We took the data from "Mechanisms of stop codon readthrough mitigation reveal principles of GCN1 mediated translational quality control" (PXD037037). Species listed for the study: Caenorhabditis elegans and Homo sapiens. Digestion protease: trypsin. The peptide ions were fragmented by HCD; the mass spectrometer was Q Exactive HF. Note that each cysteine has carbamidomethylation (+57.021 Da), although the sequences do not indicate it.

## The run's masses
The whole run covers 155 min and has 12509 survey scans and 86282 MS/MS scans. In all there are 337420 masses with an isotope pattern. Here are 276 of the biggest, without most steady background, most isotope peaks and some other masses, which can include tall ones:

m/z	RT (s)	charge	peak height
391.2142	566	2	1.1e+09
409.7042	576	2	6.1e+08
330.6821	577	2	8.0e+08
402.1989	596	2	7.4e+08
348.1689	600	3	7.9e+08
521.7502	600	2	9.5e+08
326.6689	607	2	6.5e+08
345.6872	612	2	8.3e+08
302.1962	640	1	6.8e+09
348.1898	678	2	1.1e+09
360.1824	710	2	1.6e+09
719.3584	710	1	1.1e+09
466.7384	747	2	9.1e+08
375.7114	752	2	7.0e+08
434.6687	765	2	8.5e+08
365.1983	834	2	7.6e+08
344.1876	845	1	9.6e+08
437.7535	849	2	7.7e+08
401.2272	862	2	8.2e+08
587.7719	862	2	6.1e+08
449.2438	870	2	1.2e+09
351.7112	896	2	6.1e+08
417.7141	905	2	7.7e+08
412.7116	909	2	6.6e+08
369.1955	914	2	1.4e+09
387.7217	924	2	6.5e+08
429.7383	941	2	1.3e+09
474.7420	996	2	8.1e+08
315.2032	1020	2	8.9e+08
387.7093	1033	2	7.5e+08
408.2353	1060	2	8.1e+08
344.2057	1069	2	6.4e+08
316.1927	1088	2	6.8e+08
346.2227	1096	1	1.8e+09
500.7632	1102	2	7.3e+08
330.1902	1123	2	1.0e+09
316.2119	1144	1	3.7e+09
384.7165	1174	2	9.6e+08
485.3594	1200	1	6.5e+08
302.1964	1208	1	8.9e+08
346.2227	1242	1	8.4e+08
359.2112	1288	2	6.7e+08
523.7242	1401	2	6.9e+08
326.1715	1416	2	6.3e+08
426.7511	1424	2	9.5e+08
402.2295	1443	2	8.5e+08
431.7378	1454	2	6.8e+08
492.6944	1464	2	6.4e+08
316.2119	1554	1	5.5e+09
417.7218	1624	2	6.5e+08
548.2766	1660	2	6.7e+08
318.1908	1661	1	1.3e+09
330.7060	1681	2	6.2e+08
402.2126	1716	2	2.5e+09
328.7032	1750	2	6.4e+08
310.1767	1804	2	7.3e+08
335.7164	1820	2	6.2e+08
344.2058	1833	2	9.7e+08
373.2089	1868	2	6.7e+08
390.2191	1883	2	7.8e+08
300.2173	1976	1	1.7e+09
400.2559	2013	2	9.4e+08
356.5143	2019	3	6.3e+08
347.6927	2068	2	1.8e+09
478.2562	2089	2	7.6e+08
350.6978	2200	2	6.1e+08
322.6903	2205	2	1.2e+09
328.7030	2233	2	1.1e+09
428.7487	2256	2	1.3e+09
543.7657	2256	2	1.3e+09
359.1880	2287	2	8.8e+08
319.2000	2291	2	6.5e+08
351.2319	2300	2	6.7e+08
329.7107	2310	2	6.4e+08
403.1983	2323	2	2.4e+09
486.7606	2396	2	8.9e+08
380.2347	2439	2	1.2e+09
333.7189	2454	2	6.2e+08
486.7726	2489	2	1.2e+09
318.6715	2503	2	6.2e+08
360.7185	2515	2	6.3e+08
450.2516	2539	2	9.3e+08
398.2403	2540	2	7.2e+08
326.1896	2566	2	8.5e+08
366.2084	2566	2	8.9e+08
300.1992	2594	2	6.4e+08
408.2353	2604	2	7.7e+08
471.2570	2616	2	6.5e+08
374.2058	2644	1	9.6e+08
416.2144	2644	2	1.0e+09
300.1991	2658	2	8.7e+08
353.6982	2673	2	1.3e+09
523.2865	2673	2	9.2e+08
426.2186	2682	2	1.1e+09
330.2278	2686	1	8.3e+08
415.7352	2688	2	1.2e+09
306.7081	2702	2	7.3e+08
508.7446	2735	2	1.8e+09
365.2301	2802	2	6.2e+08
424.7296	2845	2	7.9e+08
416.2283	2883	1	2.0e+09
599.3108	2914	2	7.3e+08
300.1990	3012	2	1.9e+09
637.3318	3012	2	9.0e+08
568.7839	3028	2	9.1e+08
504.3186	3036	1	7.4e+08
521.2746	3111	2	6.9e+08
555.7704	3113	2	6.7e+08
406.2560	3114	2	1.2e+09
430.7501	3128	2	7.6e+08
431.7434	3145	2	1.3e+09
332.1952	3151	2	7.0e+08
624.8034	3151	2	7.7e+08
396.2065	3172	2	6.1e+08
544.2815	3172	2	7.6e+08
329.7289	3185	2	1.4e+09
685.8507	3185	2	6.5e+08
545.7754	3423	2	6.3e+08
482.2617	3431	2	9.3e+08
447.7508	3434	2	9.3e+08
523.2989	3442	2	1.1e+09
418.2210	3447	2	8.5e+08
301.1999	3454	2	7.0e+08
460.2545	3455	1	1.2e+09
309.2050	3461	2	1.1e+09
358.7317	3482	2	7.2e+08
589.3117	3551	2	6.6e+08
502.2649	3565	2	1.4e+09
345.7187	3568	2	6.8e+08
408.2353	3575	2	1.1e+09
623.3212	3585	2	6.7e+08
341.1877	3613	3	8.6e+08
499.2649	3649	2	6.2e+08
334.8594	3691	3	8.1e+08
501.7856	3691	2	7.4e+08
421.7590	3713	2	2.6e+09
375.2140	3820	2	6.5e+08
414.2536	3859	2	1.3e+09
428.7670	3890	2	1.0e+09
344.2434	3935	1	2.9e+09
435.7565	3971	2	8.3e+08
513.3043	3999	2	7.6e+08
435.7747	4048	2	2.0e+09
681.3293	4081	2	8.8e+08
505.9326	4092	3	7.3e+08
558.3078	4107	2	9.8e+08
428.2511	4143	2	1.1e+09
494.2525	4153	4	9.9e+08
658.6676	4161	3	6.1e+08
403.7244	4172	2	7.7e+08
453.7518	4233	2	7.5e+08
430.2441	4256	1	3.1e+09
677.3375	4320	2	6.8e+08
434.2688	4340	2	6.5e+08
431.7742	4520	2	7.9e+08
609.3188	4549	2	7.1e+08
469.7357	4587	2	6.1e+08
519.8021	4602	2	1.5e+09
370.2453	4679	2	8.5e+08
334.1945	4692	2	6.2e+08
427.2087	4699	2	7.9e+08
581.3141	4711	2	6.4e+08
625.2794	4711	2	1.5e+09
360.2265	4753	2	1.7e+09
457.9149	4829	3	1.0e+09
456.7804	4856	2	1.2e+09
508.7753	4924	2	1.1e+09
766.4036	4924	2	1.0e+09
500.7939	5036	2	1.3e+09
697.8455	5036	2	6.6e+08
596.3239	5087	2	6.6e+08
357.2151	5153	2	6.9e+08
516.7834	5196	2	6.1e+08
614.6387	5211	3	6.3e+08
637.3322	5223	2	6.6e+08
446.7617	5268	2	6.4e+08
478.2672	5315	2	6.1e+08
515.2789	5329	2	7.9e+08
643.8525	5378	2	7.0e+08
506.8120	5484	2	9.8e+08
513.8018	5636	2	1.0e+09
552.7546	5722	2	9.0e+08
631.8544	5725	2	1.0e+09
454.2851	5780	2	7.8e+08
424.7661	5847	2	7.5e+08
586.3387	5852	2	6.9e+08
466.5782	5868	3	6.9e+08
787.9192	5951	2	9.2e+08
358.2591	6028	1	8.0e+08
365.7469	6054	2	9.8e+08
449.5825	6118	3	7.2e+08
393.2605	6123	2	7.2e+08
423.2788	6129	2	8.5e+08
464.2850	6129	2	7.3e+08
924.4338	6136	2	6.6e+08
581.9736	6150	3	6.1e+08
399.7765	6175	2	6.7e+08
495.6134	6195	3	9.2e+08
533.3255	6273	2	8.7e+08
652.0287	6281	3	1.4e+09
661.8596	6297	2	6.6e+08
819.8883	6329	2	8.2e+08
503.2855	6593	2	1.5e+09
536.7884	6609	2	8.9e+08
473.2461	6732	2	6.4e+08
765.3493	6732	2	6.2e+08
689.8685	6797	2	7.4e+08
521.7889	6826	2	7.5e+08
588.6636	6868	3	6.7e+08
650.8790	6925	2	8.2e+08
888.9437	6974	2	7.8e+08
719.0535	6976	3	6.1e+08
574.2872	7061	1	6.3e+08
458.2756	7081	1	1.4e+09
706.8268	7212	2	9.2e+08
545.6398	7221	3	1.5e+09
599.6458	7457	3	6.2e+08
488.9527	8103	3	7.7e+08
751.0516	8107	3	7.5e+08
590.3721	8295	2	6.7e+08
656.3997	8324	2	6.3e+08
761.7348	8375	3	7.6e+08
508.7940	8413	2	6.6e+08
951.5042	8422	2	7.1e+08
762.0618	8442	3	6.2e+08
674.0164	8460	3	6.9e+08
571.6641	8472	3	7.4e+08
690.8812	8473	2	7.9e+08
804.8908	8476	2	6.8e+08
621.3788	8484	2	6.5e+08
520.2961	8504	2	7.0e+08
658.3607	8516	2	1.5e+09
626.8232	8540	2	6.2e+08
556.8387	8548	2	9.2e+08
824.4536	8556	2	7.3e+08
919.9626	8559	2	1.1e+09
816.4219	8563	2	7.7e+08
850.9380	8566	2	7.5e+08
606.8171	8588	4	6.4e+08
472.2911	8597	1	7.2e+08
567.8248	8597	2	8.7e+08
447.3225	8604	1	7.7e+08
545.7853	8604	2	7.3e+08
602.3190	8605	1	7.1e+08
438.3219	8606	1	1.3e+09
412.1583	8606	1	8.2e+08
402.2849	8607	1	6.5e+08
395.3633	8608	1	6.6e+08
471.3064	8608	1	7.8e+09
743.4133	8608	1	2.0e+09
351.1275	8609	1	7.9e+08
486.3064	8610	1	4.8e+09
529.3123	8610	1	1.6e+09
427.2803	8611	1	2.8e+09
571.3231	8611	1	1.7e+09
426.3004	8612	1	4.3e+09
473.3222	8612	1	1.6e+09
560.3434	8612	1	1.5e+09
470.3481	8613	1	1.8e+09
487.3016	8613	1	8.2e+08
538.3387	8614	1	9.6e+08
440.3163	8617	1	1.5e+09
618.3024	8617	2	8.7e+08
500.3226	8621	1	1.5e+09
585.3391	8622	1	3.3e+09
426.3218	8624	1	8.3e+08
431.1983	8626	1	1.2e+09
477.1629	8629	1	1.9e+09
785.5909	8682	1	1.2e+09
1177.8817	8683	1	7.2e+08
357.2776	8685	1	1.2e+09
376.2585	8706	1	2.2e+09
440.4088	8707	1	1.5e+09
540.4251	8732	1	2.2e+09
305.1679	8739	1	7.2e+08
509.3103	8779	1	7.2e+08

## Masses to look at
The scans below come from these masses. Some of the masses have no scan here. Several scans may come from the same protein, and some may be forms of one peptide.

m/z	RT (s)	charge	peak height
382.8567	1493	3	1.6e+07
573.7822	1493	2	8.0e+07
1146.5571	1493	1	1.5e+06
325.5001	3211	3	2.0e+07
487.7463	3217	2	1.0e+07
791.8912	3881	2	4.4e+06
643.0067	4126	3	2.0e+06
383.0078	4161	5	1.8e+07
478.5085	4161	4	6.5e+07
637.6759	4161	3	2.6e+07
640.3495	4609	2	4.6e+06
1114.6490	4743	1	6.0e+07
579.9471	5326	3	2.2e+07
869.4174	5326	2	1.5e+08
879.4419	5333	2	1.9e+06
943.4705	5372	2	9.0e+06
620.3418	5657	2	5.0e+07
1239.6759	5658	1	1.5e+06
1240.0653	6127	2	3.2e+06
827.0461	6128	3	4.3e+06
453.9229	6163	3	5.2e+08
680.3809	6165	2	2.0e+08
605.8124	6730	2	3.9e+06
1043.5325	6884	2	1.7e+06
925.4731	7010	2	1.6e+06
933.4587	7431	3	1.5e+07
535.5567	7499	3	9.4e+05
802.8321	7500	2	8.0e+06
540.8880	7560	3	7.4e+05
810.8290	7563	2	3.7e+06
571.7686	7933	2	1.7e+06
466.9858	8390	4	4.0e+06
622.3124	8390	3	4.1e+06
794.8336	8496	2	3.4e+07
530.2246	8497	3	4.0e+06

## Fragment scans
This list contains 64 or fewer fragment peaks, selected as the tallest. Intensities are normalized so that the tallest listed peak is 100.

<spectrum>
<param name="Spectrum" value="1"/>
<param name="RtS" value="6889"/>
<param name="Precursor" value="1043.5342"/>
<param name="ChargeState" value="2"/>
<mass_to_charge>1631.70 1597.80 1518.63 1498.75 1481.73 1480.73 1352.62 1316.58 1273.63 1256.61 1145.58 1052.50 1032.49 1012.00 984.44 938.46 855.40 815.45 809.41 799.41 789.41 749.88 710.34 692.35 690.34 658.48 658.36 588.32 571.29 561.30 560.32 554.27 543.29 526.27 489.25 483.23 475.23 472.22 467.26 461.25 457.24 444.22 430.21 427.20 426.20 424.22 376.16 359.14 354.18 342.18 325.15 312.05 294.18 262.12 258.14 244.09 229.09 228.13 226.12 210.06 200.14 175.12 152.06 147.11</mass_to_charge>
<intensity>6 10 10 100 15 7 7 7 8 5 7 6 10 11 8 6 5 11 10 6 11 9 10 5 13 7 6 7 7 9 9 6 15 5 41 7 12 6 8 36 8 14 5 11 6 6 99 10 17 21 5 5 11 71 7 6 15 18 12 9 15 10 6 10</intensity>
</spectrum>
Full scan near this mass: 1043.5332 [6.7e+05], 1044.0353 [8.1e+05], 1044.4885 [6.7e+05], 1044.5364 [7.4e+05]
Interpretation: FNNIVPQQLNEVENTAQK - firm, 99%
Matched peaks: y13 1498.75, b3 376.16, b2 262.12, b4 489.25, a4 461.25, internal NNI 342.18, internal NI 228.13, internal PQQ 354.18, internal NN 229.09, y13-NH3 1481.73, internal NI-CO 200.14, y5-H2O 543.29, y6 690.34, internal PQ 226.12, y7 789.41, b3-NH3 359.14, y9 1032.49, y14 1597.80, internal PQQLNE 710.34, y1 147.11, y5 561.30, a5 560.32, y13++ 749.88, internal PQQL 467.26, y11 1273.63, y10 1145.58, b5 588.32, y2-NH3 258.14, b5-NH3 571.29, y13-H2O 1480.73, y14++ 799.41, internal NE 244.09, b4-NH3 472.22, y11-NH3 1256.61, y12-H2O++ 692.35

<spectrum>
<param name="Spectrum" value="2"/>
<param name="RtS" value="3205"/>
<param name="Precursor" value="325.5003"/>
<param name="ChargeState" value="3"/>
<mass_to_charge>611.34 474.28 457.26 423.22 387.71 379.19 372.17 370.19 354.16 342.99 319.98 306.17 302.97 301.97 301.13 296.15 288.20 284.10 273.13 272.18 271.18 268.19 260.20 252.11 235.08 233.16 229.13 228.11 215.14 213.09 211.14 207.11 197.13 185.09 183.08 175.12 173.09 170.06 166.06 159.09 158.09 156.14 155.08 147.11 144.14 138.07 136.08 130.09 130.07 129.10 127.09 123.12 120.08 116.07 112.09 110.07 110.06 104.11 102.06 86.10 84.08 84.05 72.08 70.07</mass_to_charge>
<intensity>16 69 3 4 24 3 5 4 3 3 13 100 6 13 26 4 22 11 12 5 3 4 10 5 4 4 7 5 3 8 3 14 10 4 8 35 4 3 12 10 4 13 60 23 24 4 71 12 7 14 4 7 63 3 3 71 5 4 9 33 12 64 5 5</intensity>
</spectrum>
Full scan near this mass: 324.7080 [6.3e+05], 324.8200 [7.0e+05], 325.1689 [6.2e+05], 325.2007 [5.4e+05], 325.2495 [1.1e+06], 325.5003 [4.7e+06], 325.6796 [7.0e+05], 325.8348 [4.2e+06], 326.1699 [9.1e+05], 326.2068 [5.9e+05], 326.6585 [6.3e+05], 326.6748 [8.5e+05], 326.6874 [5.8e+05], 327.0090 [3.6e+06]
Interpretation: EAYHWLR - firm, 99%
Matched peaks: y4++ 306.17, imm H 110.07, imm Y 136.08, y3 474.28, imm E-H2O 84.05, y1 175.12, imm L/I 86.10, internal YH 301.13, y5++ 387.71, y2 288.20, y4 611.34, internal YH-CO 273.13, imm W 159.09, a1 102.06, b2-H2O 183.08, y3-NH3++ 229.13, internal AYH 372.17, y6++ 423.22, y1-NH3 158.09, a2 173.09, y2-NH3 271.18, y3-NH3 457.26, imm R-NH3 112.09, y5-NH3++ 379.19

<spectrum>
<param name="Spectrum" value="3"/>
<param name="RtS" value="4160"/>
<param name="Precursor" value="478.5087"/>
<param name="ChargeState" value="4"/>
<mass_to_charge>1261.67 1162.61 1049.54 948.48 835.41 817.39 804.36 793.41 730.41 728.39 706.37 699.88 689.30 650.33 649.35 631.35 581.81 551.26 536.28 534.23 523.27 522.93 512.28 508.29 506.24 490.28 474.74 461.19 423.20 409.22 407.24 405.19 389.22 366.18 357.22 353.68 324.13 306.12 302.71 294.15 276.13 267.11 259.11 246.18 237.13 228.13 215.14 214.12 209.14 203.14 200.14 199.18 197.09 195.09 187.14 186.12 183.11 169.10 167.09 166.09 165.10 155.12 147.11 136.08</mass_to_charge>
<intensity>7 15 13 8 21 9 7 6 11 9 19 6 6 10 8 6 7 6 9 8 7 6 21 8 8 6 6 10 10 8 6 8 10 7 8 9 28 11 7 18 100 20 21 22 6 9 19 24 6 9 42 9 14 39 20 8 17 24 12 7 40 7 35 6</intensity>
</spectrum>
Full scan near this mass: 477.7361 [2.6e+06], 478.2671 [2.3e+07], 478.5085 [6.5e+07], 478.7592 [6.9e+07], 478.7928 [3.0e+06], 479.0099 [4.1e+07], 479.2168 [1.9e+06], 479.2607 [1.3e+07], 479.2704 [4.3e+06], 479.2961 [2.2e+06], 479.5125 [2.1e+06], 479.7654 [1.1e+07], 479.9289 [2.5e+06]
Interpretation: VNLEGHVLTIEGHHEVK - firm, 99%
Matched peaks: y1 147.11, internal EGH 324.13, b2 214.12, y2 246.18, y4 512.28, y7 835.41, y6 706.37, internal GHV 294.15, y10 1162.61, b2-NH3 197.09, y9 1049.54, internal EGH-H2O 306.12, internal EGHH 461.19, internal EGHV 423.20, b6 650.33, y7-H2O 817.39, y13++ 728.39, y6++ 353.68, y3-H2O 357.22, y5 649.35, y8 948.48, a2 186.12, internal HEV 366.18, y10++ 581.81, y11 1261.67, y12++ 699.88, y11++ 631.35, y8++ 474.74, internal GHVL 407.24

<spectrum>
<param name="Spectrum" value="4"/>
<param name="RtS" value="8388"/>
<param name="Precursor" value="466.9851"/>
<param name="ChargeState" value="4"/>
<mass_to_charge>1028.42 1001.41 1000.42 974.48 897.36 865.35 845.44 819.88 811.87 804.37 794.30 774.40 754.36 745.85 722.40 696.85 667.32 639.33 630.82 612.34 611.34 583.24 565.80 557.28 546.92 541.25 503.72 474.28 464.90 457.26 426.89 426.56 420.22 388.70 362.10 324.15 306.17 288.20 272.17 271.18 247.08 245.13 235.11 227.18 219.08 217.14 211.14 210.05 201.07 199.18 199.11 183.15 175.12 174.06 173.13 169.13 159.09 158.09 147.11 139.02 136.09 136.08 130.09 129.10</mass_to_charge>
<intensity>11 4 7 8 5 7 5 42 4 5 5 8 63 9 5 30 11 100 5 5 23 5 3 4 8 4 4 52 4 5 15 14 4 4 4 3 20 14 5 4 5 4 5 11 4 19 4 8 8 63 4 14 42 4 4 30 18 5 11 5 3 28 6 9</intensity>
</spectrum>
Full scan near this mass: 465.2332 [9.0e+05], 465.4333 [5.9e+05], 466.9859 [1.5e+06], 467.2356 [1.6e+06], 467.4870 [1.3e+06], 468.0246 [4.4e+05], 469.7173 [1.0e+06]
Compared with scan 2, this peptide measures about 890.43 Da heavier. Shared peaks include scan 2's y1, y2, y3, y4 and y4++.
Interpretation: IIMDDFREAYHWLR - firm, 99%
Matched peaks: y9++ 639.33, a2 199.18, y11++ 754.36, y3 474.28, y12++ 819.88, y1 175.12, y10++ 696.85, imm Y 136.08, y4 611.34, y4++ 306.17, internal IM-CO 217.14, imm W 159.09, y9+++ isotope 426.89, y2 288.20, y9+++ 426.56, b2 227.18, y11-NH3++ 745.85, y12+++ 546.92, y7 974.48, y5 774.40, y1-NH3 158.09, y9-NH3++ 630.82, y6 845.44, internal MD 247.08, y3-NH3 457.26, internal AY 235.11, y10+++ 464.90, y8-NH3++ 557.28, y2-NH3 271.18, internal IM 245.13, internal MD-CO 219.08, internal MDD 362.10, internal HW 324.15, y8++ 565.80

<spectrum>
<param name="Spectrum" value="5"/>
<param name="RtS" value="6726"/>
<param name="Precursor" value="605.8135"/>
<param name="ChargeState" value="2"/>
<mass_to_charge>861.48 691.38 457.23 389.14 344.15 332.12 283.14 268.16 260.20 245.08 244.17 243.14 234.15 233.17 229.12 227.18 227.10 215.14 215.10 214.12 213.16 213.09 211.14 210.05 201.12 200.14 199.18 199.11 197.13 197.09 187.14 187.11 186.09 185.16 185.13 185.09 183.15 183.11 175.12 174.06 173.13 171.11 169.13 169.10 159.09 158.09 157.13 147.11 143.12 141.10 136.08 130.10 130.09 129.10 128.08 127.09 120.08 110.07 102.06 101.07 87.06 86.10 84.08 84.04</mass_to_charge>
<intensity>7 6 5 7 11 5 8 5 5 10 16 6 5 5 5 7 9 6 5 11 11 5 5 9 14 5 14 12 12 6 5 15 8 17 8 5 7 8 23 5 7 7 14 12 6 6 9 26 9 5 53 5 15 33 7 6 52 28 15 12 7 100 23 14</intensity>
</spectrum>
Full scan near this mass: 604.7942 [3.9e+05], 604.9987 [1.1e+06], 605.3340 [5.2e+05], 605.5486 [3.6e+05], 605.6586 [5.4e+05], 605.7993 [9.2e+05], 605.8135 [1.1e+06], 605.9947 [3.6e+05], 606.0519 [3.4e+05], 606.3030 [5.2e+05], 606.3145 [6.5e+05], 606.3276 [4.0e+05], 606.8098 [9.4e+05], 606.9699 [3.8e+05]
Interpretation: EGYGLAWSSLK - tentative, 60%; or something unlisted - tentative, 40%
Matched peaks: imm L/I 86.10, imm Y 136.08, y1-H2O 129.10, y1 147.11, imm K-NH3 84.08, y1-NH3 130.09, a1 102.06, imm E-H2O 84.04, b4-H2O 389.14, y8 861.48, imm W 159.09, y6 691.38, b3-H2O 332.12, y2 260.20

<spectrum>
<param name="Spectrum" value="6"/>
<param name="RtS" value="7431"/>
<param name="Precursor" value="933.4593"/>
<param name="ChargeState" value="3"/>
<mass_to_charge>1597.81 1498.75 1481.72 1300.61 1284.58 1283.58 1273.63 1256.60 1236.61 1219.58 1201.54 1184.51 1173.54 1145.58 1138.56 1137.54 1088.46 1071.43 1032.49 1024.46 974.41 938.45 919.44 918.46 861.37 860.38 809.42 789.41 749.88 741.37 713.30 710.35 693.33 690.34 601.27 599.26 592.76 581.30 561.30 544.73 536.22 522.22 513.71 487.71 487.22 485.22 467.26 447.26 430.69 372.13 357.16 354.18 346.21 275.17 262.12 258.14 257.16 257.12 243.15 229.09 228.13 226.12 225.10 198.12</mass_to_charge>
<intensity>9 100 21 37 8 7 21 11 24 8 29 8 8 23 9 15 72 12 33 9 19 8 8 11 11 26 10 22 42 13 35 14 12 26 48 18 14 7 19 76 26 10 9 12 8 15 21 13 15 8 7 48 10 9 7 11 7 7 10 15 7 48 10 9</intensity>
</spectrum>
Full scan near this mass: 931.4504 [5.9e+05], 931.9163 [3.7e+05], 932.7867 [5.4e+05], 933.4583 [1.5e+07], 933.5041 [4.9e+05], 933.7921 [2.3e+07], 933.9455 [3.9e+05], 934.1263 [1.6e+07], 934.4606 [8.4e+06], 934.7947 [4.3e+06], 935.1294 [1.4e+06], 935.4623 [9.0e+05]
Against scan 1, this peptide measures about 712.30 Da heavier. Recurring here: scan 1's y6, y7, y9, y10, y11, y13, y13++ and y14. Shifted by that mass: scan 1's b2 to 974.41 (b8 here), b3 to 1088.46 (b9 here), b4 to 1201.54 (b10 here), b5 to 1300.61 (b11 here).
Interpretation: HSM[+15.9949]LNNFNNIVPQQLNEVENTAQK - firm, 99%
Matched peaks: y13 1498.75, b9++ 544.73, b9 1088.46, internal PQQ 354.18, b10++ 601.27, internal PQ 226.12, y13++ 749.88, b11 1300.61, b6 713.30, y9 1032.49, b10 1201.54, y6 690.34, b7 860.38, b9-NH3++ 536.22, b11-CH4SO 1236.61, y10 1145.58, y7 789.41, y13-NH3 1481.72, y11 1273.63, internal PQQL 467.26, b8 974.41, y5 561.30, b5 599.26, internal NN 229.09, b7++ 430.69, b10-CH4SO 1137.54, b4 485.22, internal PQQLNE 710.35, b10-NH3++ 592.76, y4 447.26, y13-NH3++ 741.37, b9-NH3 1071.43, b8++ 487.71, y2-NH3 258.14, y8 918.46, y11-NH3 1256.60, y3 346.21, b2 225.10, b9-CH4SO 1024.46, y14 1597.81, internal PQ-CO 198.12, y2 275.17, b11-NH3 isotope 1284.58, b10-NH3 1184.51, b3 372.13, a10 1173.54, internal LN 228.13, internal PQQLN 581.30, b11-NH3 1283.58, internal QQ 257.12, internal NF 262.12, b6++ 357.16, y2-H2O 257.16

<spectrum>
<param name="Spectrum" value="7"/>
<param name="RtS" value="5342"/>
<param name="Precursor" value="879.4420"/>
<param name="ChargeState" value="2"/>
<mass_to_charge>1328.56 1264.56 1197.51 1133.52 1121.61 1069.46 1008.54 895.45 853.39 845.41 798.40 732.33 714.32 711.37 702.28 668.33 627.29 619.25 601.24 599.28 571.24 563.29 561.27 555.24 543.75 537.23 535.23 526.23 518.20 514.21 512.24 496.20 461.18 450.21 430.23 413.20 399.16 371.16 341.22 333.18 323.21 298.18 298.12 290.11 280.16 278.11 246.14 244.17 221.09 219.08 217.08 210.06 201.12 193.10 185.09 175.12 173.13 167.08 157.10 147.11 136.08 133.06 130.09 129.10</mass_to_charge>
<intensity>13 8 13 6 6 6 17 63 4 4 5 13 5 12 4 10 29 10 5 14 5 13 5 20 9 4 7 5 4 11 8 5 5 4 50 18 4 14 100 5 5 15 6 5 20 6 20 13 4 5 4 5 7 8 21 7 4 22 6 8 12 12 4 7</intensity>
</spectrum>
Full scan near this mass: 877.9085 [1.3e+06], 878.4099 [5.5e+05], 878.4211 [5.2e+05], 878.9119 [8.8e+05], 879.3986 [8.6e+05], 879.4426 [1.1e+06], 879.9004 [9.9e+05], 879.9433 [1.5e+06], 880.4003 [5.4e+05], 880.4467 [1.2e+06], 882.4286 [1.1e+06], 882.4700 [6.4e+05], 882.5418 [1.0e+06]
Interpretation: GYGGGSGTIIPSPASDPPK - firm, 99%
Matched peaks: y3 341.22, y9 895.45, internal IPS-H2O 280.16, internal PSPASD 555.24, y10 1008.54, internal IPS 298.18, internal PASD 371.16, b9-H2O 732.33, y2 244.17, imm Y 136.08, y7 711.37, b8-H2O 619.25, a2 193.10, y1 147.11, y1-H2O 129.10, y11 1121.61, b3 278.11, y3-H2O 323.21, y8 798.40, b6-H2O 461.18, b10-H2O 845.41, b2 221.09, y1-NH3 130.09, b7-H2O 518.20

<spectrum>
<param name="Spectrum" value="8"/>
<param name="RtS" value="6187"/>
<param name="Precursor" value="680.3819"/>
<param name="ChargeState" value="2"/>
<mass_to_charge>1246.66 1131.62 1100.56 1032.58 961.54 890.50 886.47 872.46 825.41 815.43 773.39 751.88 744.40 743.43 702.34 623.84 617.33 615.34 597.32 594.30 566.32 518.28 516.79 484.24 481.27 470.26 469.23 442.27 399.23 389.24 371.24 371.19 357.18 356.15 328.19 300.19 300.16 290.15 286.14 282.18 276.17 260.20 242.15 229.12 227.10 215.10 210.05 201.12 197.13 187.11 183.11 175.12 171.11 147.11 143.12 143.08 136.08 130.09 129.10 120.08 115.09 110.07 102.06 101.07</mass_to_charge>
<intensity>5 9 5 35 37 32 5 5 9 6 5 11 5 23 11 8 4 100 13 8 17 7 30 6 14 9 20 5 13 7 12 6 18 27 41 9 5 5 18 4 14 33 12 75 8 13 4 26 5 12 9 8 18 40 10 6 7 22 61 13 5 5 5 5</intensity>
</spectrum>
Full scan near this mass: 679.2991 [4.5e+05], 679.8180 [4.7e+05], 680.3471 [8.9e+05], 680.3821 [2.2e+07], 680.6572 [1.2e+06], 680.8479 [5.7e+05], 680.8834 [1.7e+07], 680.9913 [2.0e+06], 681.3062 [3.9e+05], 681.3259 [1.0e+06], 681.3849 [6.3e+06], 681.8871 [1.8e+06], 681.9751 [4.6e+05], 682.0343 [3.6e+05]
Interpretation: LDVAAFKPEELK - firm, 99%
Matched peaks: y5 615.34, b2 229.12, y1-H2O 129.10, b3 328.19, y1 147.11, y8 961.54, y9 1032.58, y2 260.20, y7 890.50, y9++ 516.79, internal PEE 356.15, a2 201.12, y6 743.43, y1-NH3 130.09, internal PEEL 469.23, internal DVAA 357.18, internal DVA 286.14, internal VA 171.11, y10++ 566.32, internal FK 276.17, y8++ 481.27, y5-H2O 597.32, imm F 120.08, internal DV 215.10, b4 399.23, internal VAA 242.15, internal DV-CO 187.11, internal VA-CO 143.12, b5 470.26, a3 300.19, internal PE 227.10, y11++ 623.84, y3 389.24, y4 518.28, internal KPEE 484.24, internal AA 143.08, b10 1100.56, y11 1246.66, internal AAF 290.15, internal AA-CO 115.09, a5 442.27, imm E 102.06, b6 617.33

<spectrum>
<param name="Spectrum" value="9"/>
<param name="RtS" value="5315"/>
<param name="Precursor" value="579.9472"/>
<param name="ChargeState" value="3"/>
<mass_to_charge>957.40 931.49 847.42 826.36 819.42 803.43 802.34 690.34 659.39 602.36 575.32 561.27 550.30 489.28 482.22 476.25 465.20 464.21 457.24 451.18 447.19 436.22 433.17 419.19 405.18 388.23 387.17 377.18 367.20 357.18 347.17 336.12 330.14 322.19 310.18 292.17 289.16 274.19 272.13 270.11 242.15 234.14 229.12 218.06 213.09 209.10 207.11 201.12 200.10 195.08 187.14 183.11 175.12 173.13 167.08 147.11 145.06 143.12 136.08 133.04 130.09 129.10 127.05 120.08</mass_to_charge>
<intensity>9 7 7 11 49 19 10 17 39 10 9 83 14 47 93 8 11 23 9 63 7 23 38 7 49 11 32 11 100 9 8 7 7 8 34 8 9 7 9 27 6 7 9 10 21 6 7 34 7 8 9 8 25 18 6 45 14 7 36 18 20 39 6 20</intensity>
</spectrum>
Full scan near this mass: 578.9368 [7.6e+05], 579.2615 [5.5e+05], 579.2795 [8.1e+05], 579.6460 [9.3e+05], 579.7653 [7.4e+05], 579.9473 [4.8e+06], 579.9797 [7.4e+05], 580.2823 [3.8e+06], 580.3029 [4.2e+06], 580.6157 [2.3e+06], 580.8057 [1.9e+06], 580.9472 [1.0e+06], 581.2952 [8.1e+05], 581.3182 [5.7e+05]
Interpretation: QFAQDETVCGITVNR - firm, 99%
Matched peaks: y7 819.42, y4 489.28, y6 659.39, y1 175.12, imm F 120.08, imm C(cam) 133.04, y3 388.23, b7-H2O 802.34, y5 602.36, y2-NH3 272.13, y2 289.16, b3 347.17, b3-NH3 330.14
Probably mixed in: DLQLDVTEAR (2+, m/z 580.30): b2 229.12, b3 357.18, y4 476.25, y5 575.32, y6 690.34, y7 803.43, y8 931.49

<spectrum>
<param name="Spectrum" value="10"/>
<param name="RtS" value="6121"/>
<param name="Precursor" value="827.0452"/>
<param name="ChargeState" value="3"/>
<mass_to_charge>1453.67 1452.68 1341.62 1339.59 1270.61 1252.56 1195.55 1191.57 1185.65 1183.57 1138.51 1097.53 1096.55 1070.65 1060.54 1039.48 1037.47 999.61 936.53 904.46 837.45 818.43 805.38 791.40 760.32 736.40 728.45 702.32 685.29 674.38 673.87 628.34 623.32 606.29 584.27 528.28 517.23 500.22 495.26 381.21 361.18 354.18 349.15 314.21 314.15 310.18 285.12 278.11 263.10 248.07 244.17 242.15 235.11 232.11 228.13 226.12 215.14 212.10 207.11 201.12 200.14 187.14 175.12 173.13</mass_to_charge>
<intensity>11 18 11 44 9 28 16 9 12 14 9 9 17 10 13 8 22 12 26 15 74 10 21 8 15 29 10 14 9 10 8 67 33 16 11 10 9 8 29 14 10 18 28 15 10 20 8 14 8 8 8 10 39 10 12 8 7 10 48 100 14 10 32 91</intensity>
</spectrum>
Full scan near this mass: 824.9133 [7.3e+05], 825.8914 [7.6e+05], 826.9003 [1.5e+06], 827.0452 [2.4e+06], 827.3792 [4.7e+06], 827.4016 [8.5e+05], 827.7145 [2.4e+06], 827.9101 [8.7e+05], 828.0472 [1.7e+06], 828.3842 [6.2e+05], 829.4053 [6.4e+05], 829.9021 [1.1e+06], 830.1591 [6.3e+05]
Interpretation: AYNPAGQGSFDTSSCVTIQNAYK - firm, 99%
Matched peaks: y7 837.45, a2 207.11, b2 235.11, y5 623.32, y4 495.26, y6 736.40, b3 349.15, y2 310.18, internal PAGQ 354.18, y9 1096.55, y5-NH3 606.29, y22-H2O++ 1195.55, internal VTI 314.21, b7 702.32, y10 1183.57, y3 381.21, internal QNA 314.15, y11 1270.61, b7-NH3 685.29, b5 517.23, b5-NH3 500.22, internal PAG 226.12

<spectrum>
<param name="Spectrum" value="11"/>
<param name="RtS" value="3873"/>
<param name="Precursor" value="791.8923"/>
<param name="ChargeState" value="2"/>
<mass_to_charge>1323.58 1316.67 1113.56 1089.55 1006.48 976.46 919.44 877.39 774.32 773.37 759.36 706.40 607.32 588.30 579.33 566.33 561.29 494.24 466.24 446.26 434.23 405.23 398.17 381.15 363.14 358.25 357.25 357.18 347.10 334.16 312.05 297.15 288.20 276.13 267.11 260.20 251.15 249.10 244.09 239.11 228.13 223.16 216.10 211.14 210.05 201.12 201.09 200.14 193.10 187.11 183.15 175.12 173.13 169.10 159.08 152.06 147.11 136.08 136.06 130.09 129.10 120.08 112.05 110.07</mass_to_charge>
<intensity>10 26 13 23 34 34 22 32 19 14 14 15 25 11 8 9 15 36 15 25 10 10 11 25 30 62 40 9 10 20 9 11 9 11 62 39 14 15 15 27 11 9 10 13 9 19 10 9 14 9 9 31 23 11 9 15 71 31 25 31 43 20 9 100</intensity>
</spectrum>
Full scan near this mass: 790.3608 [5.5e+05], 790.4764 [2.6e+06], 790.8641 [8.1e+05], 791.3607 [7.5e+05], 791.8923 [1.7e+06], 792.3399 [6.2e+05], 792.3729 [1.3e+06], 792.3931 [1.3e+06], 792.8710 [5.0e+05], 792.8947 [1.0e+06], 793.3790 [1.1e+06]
Interpretation: HENLIVSGGDDGELK - firm, 99%
Matched peaks: imm H 110.07, y1 147.11, b2 267.11, y1-H2O 129.10, y2 260.20, b4 494.24, y10 976.46, y9 877.39, y1-NH3 130.09, b3-H2O 363.14, a2 239.11, y13 1316.67, y4 446.26, b5 607.32, b3 381.15, y11 1089.55, internal EN 244.09, a4 466.24, b6 706.40, b2-H2O 249.10, y5 561.29, internal NL 228.13, internal VS-H2O 169.10, b13 1323.58, internal EN-CO 216.10, internal ENL 357.18, internal VS 187.11, internal NL-CO 200.14, a5 579.33

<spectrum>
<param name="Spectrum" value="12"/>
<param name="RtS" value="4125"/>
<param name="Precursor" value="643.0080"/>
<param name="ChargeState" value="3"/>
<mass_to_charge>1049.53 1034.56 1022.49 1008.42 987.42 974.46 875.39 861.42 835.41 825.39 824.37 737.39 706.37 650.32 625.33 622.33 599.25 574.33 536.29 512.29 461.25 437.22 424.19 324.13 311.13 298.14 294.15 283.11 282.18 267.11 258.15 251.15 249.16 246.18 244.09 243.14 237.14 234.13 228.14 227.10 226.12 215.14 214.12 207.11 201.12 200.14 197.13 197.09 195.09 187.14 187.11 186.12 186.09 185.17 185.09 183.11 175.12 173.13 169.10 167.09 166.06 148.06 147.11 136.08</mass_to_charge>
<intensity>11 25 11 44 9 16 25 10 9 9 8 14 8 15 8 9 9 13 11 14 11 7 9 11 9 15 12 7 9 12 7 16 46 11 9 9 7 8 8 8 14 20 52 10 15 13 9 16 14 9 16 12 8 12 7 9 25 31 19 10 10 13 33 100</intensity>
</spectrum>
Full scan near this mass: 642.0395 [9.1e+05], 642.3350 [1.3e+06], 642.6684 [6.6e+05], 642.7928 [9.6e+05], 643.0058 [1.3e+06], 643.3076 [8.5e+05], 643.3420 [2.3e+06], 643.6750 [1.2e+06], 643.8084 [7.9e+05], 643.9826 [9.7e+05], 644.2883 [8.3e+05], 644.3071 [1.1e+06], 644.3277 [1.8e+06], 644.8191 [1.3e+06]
Interpretation: no peptide assigned

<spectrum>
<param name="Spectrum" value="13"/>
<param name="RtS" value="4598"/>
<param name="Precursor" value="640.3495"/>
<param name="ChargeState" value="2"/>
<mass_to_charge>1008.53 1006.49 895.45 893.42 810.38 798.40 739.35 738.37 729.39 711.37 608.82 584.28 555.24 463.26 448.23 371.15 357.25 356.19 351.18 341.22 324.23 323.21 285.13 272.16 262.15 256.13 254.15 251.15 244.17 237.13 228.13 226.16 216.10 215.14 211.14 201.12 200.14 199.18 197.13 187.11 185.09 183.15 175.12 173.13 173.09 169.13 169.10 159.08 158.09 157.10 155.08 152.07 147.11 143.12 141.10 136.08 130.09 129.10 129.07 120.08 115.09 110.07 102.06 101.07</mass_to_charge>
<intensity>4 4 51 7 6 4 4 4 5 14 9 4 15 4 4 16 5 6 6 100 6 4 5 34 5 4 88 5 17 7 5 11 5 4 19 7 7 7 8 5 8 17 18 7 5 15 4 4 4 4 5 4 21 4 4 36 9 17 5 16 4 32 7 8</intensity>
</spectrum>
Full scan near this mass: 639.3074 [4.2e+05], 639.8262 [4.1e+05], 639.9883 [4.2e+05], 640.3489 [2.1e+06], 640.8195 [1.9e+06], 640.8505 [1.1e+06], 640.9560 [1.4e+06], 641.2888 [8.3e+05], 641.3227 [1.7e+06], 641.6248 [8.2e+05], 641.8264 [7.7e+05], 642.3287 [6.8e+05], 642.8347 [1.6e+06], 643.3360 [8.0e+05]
Relative to scan 7, this peptide measures about 478.18 Da lighter. Shared peaks include scan 7's y1, y2, y3, y7, y8, y9 and y10.
Interpretation: GTIIPSPASDPPK - firm, 99%
Matched peaks: y3 341.22, b3-H2O 254.15, y9 895.45, b3 272.16, y1 147.11, internal IP 211.14, y1-H2O 129.10, internal IP-CO 183.15, y2 244.17, internal PASD 371.15, internal PSPASD 555.24, y7 711.37, y2-H2O 226.16, y1-NH3 130.09, internal PS 185.09, internal TI-H2O 197.13, internal IIP 324.23, y7++ 356.19, internal PA-CO 141.10, y8 798.40, y3-H2O 323.21, y10 1008.53, internal PS-CO 157.10, internal TI 215.14, internal PA 169.10, b2 159.08, internal SPA 256.13, y9++ 448.23

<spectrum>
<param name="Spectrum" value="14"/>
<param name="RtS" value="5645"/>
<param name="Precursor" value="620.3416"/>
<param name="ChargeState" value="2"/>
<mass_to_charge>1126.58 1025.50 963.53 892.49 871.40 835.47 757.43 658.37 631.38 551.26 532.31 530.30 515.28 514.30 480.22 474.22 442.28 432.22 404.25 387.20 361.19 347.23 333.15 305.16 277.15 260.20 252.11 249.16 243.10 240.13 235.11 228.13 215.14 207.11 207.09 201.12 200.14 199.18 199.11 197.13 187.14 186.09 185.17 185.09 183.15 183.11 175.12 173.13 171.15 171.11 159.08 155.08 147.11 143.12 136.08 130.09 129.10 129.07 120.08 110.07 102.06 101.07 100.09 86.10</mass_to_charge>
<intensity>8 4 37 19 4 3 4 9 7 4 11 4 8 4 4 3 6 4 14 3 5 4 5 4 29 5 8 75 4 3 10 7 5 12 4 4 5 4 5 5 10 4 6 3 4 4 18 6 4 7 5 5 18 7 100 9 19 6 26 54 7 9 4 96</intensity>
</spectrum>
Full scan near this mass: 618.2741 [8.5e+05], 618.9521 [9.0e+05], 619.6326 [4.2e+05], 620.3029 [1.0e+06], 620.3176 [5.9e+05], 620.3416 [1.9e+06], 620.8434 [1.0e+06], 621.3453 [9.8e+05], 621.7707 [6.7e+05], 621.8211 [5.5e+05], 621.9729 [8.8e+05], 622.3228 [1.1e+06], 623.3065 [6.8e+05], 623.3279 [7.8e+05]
Interpretation: IYAGGFVQGSLK - firm, 99%
Matched peaks: imm Y 136.08, imm L/I 86.10, a2 249.16, y10 963.53, b2 277.15, imm F 120.08, y9 892.49, y1-H2O 129.10, y1 147.11, y4 404.25, internal YA-CO 207.11, y5 532.31, internal YA 235.11, imm Q 101.07, y1-NH3 130.09, y5-NH3 515.28, y11 1126.58, internal VQ 228.13, y6 631.38, internal SL-CO 173.13, internal AG 129.07, internal GGFV 361.19, internal VQ-CO 200.14, internal AGGF 333.15, y2 260.20, internal QG 186.09, internal GFVQ 432.22, internal SL 201.12, y5-H2O 514.30, y3 347.23, internal SL-H2O 183.11, y8 835.47, b4-H2O 387.20

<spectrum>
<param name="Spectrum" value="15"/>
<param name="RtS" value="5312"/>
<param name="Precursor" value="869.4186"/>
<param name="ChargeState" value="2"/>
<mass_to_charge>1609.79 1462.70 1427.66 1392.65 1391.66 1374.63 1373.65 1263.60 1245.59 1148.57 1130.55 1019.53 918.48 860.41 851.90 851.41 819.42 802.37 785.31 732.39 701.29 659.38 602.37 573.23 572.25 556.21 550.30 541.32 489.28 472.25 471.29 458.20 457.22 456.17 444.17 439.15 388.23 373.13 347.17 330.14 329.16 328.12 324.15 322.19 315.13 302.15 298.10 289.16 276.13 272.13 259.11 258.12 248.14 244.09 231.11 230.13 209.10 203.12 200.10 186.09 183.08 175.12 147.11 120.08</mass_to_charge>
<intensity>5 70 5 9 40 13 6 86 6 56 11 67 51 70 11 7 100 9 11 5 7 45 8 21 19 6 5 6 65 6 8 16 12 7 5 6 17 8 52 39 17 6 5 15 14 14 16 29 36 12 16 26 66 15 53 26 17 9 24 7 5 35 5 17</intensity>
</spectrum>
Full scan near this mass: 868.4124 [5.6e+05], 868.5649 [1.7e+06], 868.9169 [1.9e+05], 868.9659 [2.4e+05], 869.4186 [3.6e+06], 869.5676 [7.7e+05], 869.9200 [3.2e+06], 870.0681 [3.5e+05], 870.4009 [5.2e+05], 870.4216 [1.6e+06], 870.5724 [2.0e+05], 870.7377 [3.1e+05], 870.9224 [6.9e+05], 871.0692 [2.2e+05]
The same neutral mass as scan 9, at another charge and at about the same time. Shared peaks include scan 9's b3, y1, y2, y3, y4, y5, y6 and y7.
Interpretation: QFAQDETVCGITVNR - firm, 99%
Matched peaks: y7 819.42, y11 1263.60, parent-H2O++ 860.41, y13 1462.70, y9 1019.53, a2 248.14, y4 489.28, y10 1148.57, b3 347.17, y8 918.48, y6 659.38, y12 1391.66, b3-NH3 330.14, b2 276.13, y1 175.12, y2 289.16, b2-H2O 258.12, internal AQ 200.10, b5-NH3 573.23, b5-H2O 572.25, imm F 120.08, y3 388.23, b3-H2O 329.16, b4-NH3 458.20, b2-NH3 259.11, internal QD 244.09, internal AQD 315.13, y12-NH3 1374.63, b4-H2O 457.22, y2-NH3 272.13, y10-H2O 1130.55, internal QDE 373.13, y5 602.37, b6-H2O 701.29, y12-H2O 1373.65, y11-H2O 1245.59, y4-NH3 472.25, internal AQDE 444.17

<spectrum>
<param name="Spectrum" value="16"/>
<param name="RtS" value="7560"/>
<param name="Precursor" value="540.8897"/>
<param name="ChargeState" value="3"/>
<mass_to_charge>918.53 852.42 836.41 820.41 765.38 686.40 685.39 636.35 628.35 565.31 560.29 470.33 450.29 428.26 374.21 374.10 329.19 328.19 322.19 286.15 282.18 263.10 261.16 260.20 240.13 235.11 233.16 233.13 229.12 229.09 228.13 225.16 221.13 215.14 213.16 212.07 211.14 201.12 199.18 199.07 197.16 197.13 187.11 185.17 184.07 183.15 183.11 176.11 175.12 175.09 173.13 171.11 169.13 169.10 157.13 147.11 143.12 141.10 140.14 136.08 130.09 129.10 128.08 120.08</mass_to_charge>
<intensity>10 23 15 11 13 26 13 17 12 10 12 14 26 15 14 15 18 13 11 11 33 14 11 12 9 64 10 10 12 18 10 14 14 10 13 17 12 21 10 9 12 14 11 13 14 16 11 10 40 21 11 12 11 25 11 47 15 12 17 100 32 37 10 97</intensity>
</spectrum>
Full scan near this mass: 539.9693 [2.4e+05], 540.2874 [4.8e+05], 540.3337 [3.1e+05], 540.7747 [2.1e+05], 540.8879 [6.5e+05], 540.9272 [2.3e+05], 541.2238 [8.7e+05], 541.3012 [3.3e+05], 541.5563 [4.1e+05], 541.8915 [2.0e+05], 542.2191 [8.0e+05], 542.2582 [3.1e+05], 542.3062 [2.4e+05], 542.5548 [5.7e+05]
Interpretation: DFEDM[+15.9949]M[+15.9949]PYWAQR - good, 90%
Matched peaks: imm Y 136.08, imm F 120.08, a2 235.11, y1 175.12, y3 374.21, b2 263.10, y4 560.29, y6 820.41, y2-NH3 286.15

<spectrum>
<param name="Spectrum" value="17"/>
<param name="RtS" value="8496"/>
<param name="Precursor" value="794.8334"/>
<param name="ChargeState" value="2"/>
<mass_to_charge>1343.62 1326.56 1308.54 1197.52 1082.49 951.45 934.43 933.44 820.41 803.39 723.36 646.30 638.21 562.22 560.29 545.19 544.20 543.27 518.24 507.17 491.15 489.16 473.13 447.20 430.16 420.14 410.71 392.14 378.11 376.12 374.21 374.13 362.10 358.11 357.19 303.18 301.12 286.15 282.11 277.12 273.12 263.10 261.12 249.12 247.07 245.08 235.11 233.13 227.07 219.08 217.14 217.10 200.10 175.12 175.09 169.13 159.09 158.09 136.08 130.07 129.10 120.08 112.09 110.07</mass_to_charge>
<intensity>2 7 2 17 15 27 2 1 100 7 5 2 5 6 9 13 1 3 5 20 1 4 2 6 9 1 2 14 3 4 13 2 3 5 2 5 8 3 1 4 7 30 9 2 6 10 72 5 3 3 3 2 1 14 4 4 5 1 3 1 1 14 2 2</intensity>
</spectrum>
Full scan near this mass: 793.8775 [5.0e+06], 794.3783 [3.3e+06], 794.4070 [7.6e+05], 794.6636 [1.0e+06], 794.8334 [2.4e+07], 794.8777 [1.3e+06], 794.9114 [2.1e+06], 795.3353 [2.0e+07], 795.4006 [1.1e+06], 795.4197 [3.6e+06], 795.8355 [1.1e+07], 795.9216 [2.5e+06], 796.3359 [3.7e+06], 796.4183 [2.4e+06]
Relative to scan 16, this peptide measures about 32.00 Da lighter. The peaks in common include scan 16's b2, y1, y3, y4 and y6.
Interpretation: DFEDMMPYWAQR - firm, 99%
Matched peaks: y6 820.41, a2 235.11, b2 263.10, y7 951.45, b4 507.17, y9 1197.52, y8 1082.49, y1 175.12, b3 392.14, imm F 120.08, y3 374.21, internal ED 245.08, y4 560.29, internal PY 261.12, y10 1326.56, y6-NH3 803.39, internal PYW 447.20, internal DM 247.07, y5 723.36, b5 638.21, internal EDM-H2O 358.11, internal PYWA 518.24, y2 303.18, internal PY-CO 233.13, imm W 159.09, b4-H2O 489.16, internal FE 277.12, internal EDM 376.12, imm Y 136.08, internal DMM 378.11, y2-NH3 286.15, y4-NH3 543.27, internal DM-CO 219.08, internal ED-H2O 227.07, y6++ 410.71, y7-NH3 934.43, b3-H2O 374.13, internal PYWAQ 646.30, y3-NH3 357.19, internal FE-CO 249.12, imm R-NH3 112.09, y10-H2O 1308.54, y1-NH3 158.09, internal AQ 200.10

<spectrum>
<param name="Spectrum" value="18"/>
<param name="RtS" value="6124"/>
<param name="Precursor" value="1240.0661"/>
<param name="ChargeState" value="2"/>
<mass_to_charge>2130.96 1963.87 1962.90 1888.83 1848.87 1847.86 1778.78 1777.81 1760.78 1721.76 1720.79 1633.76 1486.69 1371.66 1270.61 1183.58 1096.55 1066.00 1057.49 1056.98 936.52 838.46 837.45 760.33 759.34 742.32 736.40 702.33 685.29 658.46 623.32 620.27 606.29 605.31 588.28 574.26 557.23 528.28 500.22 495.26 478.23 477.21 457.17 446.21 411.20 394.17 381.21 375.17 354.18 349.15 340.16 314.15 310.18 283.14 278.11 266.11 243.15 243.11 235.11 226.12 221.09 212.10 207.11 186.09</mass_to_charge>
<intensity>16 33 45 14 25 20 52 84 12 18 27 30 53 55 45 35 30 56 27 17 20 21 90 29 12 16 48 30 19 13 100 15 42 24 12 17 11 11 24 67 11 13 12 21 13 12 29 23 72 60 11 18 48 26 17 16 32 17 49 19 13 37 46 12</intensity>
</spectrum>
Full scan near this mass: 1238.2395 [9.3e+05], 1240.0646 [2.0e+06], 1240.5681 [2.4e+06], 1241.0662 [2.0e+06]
Same neutral mass as scan 10, in a different charge state and at about the same time. Recurring here: that scan's y3, y4, y5, y6, y7, y9, y10 and y11.
Interpretation: AYNPAGQGSFDTSSCVTIQNAYK - firm, 99%
Matched peaks: y5 623.32, y7 837.45, y16 1777.81, internal PAGQ 354.18, y4 495.26, b3 349.15, y20++ 1066.00, y12 1371.66, y13 1486.69, b2 235.11, y2 310.18, y6 736.40, a2 207.11, y18 1962.90, y11 1270.61, y5-NH3 606.29, internal NP 212.10, y10 1183.58, y14 1633.76, b7 702.33, y9 1096.55, y3 381.21, y20-NH3++ 1057.49, y15 1720.79, internal NPA 283.14, b5-NH3 500.22, internal YNP 375.17, b4 446.21, y8 936.52, internal PAG 226.12, b7-NH3 685.29, internal QNA 314.15, b6 574.26, internal YN 278.11, internal QN 243.11, y20-H2O++ 1056.98, y20 2130.96, b8-NH3 742.32, y17-NH3 1888.83, internal QNAY 477.21, internal PAGQG 411.20, internal GQ 186.09, b8 759.34, y16-NH3 1760.78, y4-NH3 478.23, internal NPAG 340.16, b6-NH3 557.23

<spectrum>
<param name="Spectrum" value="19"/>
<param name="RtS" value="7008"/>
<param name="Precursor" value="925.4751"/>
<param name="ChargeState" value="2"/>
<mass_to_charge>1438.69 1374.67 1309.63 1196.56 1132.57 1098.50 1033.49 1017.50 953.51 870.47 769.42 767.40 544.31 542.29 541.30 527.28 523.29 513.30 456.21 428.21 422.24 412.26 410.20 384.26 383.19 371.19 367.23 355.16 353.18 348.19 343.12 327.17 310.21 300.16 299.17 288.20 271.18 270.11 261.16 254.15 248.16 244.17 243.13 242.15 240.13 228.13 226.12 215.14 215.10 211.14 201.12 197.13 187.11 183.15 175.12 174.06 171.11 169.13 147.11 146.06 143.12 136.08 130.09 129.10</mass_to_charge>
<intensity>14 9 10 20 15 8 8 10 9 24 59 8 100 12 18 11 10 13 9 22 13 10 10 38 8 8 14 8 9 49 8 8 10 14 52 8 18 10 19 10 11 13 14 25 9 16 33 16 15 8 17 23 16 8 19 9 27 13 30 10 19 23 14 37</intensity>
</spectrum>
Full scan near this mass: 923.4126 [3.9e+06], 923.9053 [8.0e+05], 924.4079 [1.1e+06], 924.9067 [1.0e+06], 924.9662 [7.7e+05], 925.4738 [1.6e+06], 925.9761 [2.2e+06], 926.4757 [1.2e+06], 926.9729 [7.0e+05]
Interpretation: AGLGIEIYM[+31.9898]TPQPVSNK - good, 90%
Matched peaks: y5 544.31, y7 769.42, b4 299.17, y3 348.19, a5 384.26, y1-H2O 129.10, internal PQ 226.12, y1 147.11, internal GL 171.11, b3 242.15, y8 870.47, imm Y 136.08, internal PV 197.13, y10 1196.56, internal GL-CO 143.12, y2 261.16, a4 271.18, b6 541.30, internal GLG 228.13, internal VS 187.11, internal IE-CO 215.14, y12 1438.69, y1-NH3 130.09, internal GIE 300.16, internal IE 243.13, internal PQPV 422.24, internal PV-CO 169.13, a6 513.30, y5-NH3 527.28, b5 412.26, b6-H2O 523.29, y11 1309.63, y9 1033.49, internal TPQ 327.17

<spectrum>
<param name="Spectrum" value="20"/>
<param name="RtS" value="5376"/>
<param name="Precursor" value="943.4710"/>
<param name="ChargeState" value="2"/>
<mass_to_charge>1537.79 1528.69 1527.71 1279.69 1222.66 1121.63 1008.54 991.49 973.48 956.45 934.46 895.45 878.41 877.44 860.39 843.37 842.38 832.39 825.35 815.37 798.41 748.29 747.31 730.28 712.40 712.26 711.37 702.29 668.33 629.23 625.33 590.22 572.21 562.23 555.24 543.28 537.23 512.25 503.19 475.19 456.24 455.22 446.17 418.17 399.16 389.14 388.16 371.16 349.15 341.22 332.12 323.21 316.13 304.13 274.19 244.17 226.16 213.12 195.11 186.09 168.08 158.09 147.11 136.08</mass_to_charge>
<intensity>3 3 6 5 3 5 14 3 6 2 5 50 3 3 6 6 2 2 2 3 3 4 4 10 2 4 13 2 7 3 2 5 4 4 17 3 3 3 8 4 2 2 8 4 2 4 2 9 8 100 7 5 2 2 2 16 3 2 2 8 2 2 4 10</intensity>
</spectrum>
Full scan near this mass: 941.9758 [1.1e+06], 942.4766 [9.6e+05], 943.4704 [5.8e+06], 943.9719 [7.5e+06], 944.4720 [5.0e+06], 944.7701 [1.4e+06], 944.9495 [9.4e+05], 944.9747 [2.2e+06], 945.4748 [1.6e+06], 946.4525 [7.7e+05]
Relative to scan 7, the neutral mass is about 128.06 Da heavier. Shared peaks include that scan's y1, y2, y3, y7, y8, y9, y10 and y11. Moved by the same mass: that scan's b2 to 349.15 (b3 here).
Interpretation: QGYGGGSGTIIPSPASDPPK - firm, 99%
Matched peaks: y3 341.22, y9 895.45, internal PSPASD 555.24, y2 244.17, y10 1008.54, y7 711.37, imm Y 136.08, internal PASD 371.16, b3 349.15, b5-NH3 446.17, b2 186.09, b6-NH3 503.19, b3-NH3 332.12, b11-H2O 973.48, b10-H2O 860.39, b17-H2O 1527.71, b7-NH3 590.22, y11 1121.63, parent-H2O++ 934.46, y13 1279.69, y3-H2O 323.21, b4-NH3 389.14, y1 147.11, b9-H2O 747.31, b9-NH3 748.29, y17 1537.79, y2-H2O 226.16, b17-NH3 1528.69, y8 798.41, y9-H2O 877.44, y12 1222.66, y5 543.28, b11 991.49, b10 878.41, b2-H2O 168.08, y4 456.24, b4-H2O 388.16, internal PP 195.11, a2 158.09

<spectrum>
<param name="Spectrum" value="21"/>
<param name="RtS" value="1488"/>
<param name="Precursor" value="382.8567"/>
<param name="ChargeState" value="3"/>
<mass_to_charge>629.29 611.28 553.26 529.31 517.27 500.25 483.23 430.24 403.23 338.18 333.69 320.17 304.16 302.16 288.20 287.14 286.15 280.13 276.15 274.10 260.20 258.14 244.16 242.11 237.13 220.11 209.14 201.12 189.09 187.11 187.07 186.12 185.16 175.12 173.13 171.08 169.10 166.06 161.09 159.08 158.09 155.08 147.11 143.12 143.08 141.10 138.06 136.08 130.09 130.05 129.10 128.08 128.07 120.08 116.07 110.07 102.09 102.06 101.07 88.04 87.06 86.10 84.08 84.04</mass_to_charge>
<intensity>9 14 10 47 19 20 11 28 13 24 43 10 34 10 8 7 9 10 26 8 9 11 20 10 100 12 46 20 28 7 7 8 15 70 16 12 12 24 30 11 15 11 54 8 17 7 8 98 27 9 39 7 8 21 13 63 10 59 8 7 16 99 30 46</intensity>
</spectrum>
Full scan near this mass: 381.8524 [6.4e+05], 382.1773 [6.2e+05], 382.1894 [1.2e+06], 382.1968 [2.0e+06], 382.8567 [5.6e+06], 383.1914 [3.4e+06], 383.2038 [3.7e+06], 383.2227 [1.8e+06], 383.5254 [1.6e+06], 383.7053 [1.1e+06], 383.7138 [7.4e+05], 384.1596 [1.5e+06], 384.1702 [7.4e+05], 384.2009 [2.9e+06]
Interpretation: HVTYENVER - firm, 99%
Matched peaks: b2 237.13, imm Y 136.08, y1 175.12, imm H 110.07, imm E 102.06, a2 209.14, imm E-H2O 84.04, y2 304.16, b3 338.18, y4-NH3 500.25, y4 517.27, imm N 87.06, y1-NH3 158.09, y3 403.23, b4-H2O 483.23, b3-H2O 320.17, y5-NH3 629.29, y2-NH3 287.14

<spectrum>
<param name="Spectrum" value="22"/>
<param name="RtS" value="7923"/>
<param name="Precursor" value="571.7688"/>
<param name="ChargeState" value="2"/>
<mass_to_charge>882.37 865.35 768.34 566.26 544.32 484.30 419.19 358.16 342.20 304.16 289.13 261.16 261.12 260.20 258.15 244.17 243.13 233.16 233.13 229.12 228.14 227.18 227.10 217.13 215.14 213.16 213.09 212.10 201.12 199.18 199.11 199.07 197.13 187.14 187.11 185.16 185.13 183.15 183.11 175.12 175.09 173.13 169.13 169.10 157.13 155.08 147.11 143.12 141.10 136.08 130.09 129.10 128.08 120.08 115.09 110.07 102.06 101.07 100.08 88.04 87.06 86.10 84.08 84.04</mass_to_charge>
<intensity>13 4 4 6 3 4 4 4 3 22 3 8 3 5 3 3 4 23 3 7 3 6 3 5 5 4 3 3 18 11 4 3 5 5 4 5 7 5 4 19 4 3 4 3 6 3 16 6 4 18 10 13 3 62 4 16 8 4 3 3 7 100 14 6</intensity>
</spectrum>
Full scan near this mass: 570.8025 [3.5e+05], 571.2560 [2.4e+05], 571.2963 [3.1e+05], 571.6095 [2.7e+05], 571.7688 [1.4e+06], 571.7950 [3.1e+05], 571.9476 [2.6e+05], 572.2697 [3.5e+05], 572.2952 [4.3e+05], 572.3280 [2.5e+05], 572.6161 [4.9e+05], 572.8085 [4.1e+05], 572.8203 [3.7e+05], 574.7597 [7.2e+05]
Interpretation: FLNW[+15.9949]FDER - good, 90%
Matched peaks: imm L/I 86.10, imm F 120.08, a2 233.16, y2 304.16, y1 175.12, y6 882.37, imm E 102.06, b2 261.16, imm N 87.06, y4 566.26, imm E-H2O 84.04, y5 768.34, y6-NH3 865.35, y3 419.19, internal LN 228.14, imm D 88.04

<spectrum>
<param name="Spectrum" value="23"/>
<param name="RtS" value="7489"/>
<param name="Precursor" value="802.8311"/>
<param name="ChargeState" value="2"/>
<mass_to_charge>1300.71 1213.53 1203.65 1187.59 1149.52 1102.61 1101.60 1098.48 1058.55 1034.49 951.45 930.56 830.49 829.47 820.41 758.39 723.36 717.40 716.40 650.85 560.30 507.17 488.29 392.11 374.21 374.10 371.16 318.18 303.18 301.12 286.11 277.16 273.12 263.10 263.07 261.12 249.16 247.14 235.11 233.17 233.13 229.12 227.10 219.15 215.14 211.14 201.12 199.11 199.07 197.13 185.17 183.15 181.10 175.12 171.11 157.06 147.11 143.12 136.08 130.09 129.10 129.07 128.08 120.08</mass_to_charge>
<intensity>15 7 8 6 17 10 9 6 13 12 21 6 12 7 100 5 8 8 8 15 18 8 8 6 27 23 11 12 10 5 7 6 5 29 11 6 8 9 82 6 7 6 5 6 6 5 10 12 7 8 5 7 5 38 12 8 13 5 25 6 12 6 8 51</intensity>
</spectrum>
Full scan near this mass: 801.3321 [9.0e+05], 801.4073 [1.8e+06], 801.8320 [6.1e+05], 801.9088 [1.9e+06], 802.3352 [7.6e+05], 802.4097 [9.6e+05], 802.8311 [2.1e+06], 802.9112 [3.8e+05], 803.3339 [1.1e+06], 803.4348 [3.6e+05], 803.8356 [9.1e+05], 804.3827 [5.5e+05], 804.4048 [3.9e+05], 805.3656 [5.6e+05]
Against scan 16, this peptide measures about 16.00 Da lighter. Shared peaks include that scan's b2, y1, y3, y4 and y6.
Interpretation: DFEDM[+15.9949]MPYWAQR - firm, 98%
Matched peaks: y6 820.41, a2 235.11, imm F 120.08, y1 175.12, b2 263.10, y3 374.21, imm Y 136.08, internal EDM[+15.9949]-H2O 374.10, y7 951.45, y4 560.30, y9-CH4SO 1149.52, y8-CH4SO 1034.49, internal DM[+15.9949] 263.07, y2 303.18, b4 507.17, y5 723.36, internal PY-CO 233.13, y9 1213.53, internal PY 261.12, y8 1098.48, internal EDM[+15.9949] 392.11

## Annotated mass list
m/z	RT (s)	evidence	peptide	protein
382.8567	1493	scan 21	HVTYENVER	rab-11.1
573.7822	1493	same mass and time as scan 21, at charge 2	HVTYENVER	rab-11.1
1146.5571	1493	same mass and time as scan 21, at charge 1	HVTYENVER	rab-11.1
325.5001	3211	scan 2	EAYHWLR	stt-3
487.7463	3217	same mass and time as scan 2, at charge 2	EAYHWLR	stt-3
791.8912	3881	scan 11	HENLIVSGGDDGELK	grwd-1
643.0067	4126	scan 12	no label	-
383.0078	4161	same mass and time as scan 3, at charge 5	VNLEGHVLTIEGHHEVK	sip-1
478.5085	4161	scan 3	VNLEGHVLTIEGHHEVK	sip-1
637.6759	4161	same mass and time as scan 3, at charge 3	VNLEGHVLTIEGHHEVK	sip-1
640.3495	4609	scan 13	GTIIPSPASDPPK	rab-11.1
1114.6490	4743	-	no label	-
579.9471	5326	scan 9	QFAQDETVCGITVNR	lys-7
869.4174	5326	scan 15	QFAQDETVCGITVNR	lys-7
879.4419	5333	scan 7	GYGGGSGTIIPSPASDPPK	rab-11.1
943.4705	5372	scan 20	QGYGGGSGTIIPSPASDPPK	rab-11.1
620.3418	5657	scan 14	IYAGGFVQGSLK	lys-7
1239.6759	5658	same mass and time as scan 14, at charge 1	IYAGGFVQGSLK	lys-7
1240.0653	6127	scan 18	AYNPAGQGSFDTSSCVTIQNAYK	lys-7
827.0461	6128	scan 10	AYNPAGQGSFDTSSCVTIQNAYK	lys-7
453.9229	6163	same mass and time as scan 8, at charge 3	LDVAAFKPEELK	sip-1
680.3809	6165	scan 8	LDVAAFKPEELK	sip-1
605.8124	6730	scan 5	EGYGLAWSSLK (uncertain)	grwd-1, if the peptide is right
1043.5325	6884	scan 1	FNNIVPQQLNEVENTAQK	sip-1
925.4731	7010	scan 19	AGLGIEIYM[+31.9898]TPQPVSNK	lys-7
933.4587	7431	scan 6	HSM[+15.9949]LNNFNNIVPQQLNEVENTAQK	sip-1
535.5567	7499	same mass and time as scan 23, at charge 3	DFEDM[+15.9949]MPYWAQR	sip-1
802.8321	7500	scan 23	DFEDM[+15.9949]MPYWAQR	sip-1
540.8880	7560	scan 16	DFEDM[+15.9949]M[+15.9949]PYWAQR	sip-1
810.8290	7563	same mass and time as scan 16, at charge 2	DFEDM[+15.9949]M[+15.9949]PYWAQR	sip-1
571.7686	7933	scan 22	FLNW[+15.9949]FDER	stt-3 (or a close relative)
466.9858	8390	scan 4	IIMDDFREAYHWLR	stt-3
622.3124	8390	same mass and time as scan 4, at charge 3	IIMDDFREAYHWLR	stt-3
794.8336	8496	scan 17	DFEDMMPYWAQR	sip-1
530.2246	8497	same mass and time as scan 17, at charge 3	DFEDMMPYWAQR	sip-1

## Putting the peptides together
- Scans 1, 3, 6, 8, 16, 17 and 23: 5 peptides of Stress-induced protein 1 (sip-1, Q20363). These scans cover residues 17-52 and 57-85 of its 159 residues.
- Scans 2, 4 and 22: 3 peptides of Dolichyl-diphosphooligosaccharide--protein glycosyltransferase subunit stt-3 (stt-3, P46975). These scans cover residues 70-77 and 522-535 of its 757 residues. 1 of the peptides could also come from a close relative.
- Scans 7, 13, 20 and 21: 4 peptides of Ras-related protein rab-11.1 (rab-11.1, O01803). These scans cover residues 96-104 and 186-205 of its 211 residues.
- Scans 9, 10, 14, 15, 18 and 19: 4 peptides of Lysozyme-like protein 7 (lys-7, O16202). These scans cover residues 83-122, 239-253 and 271-282 of its 283 residues.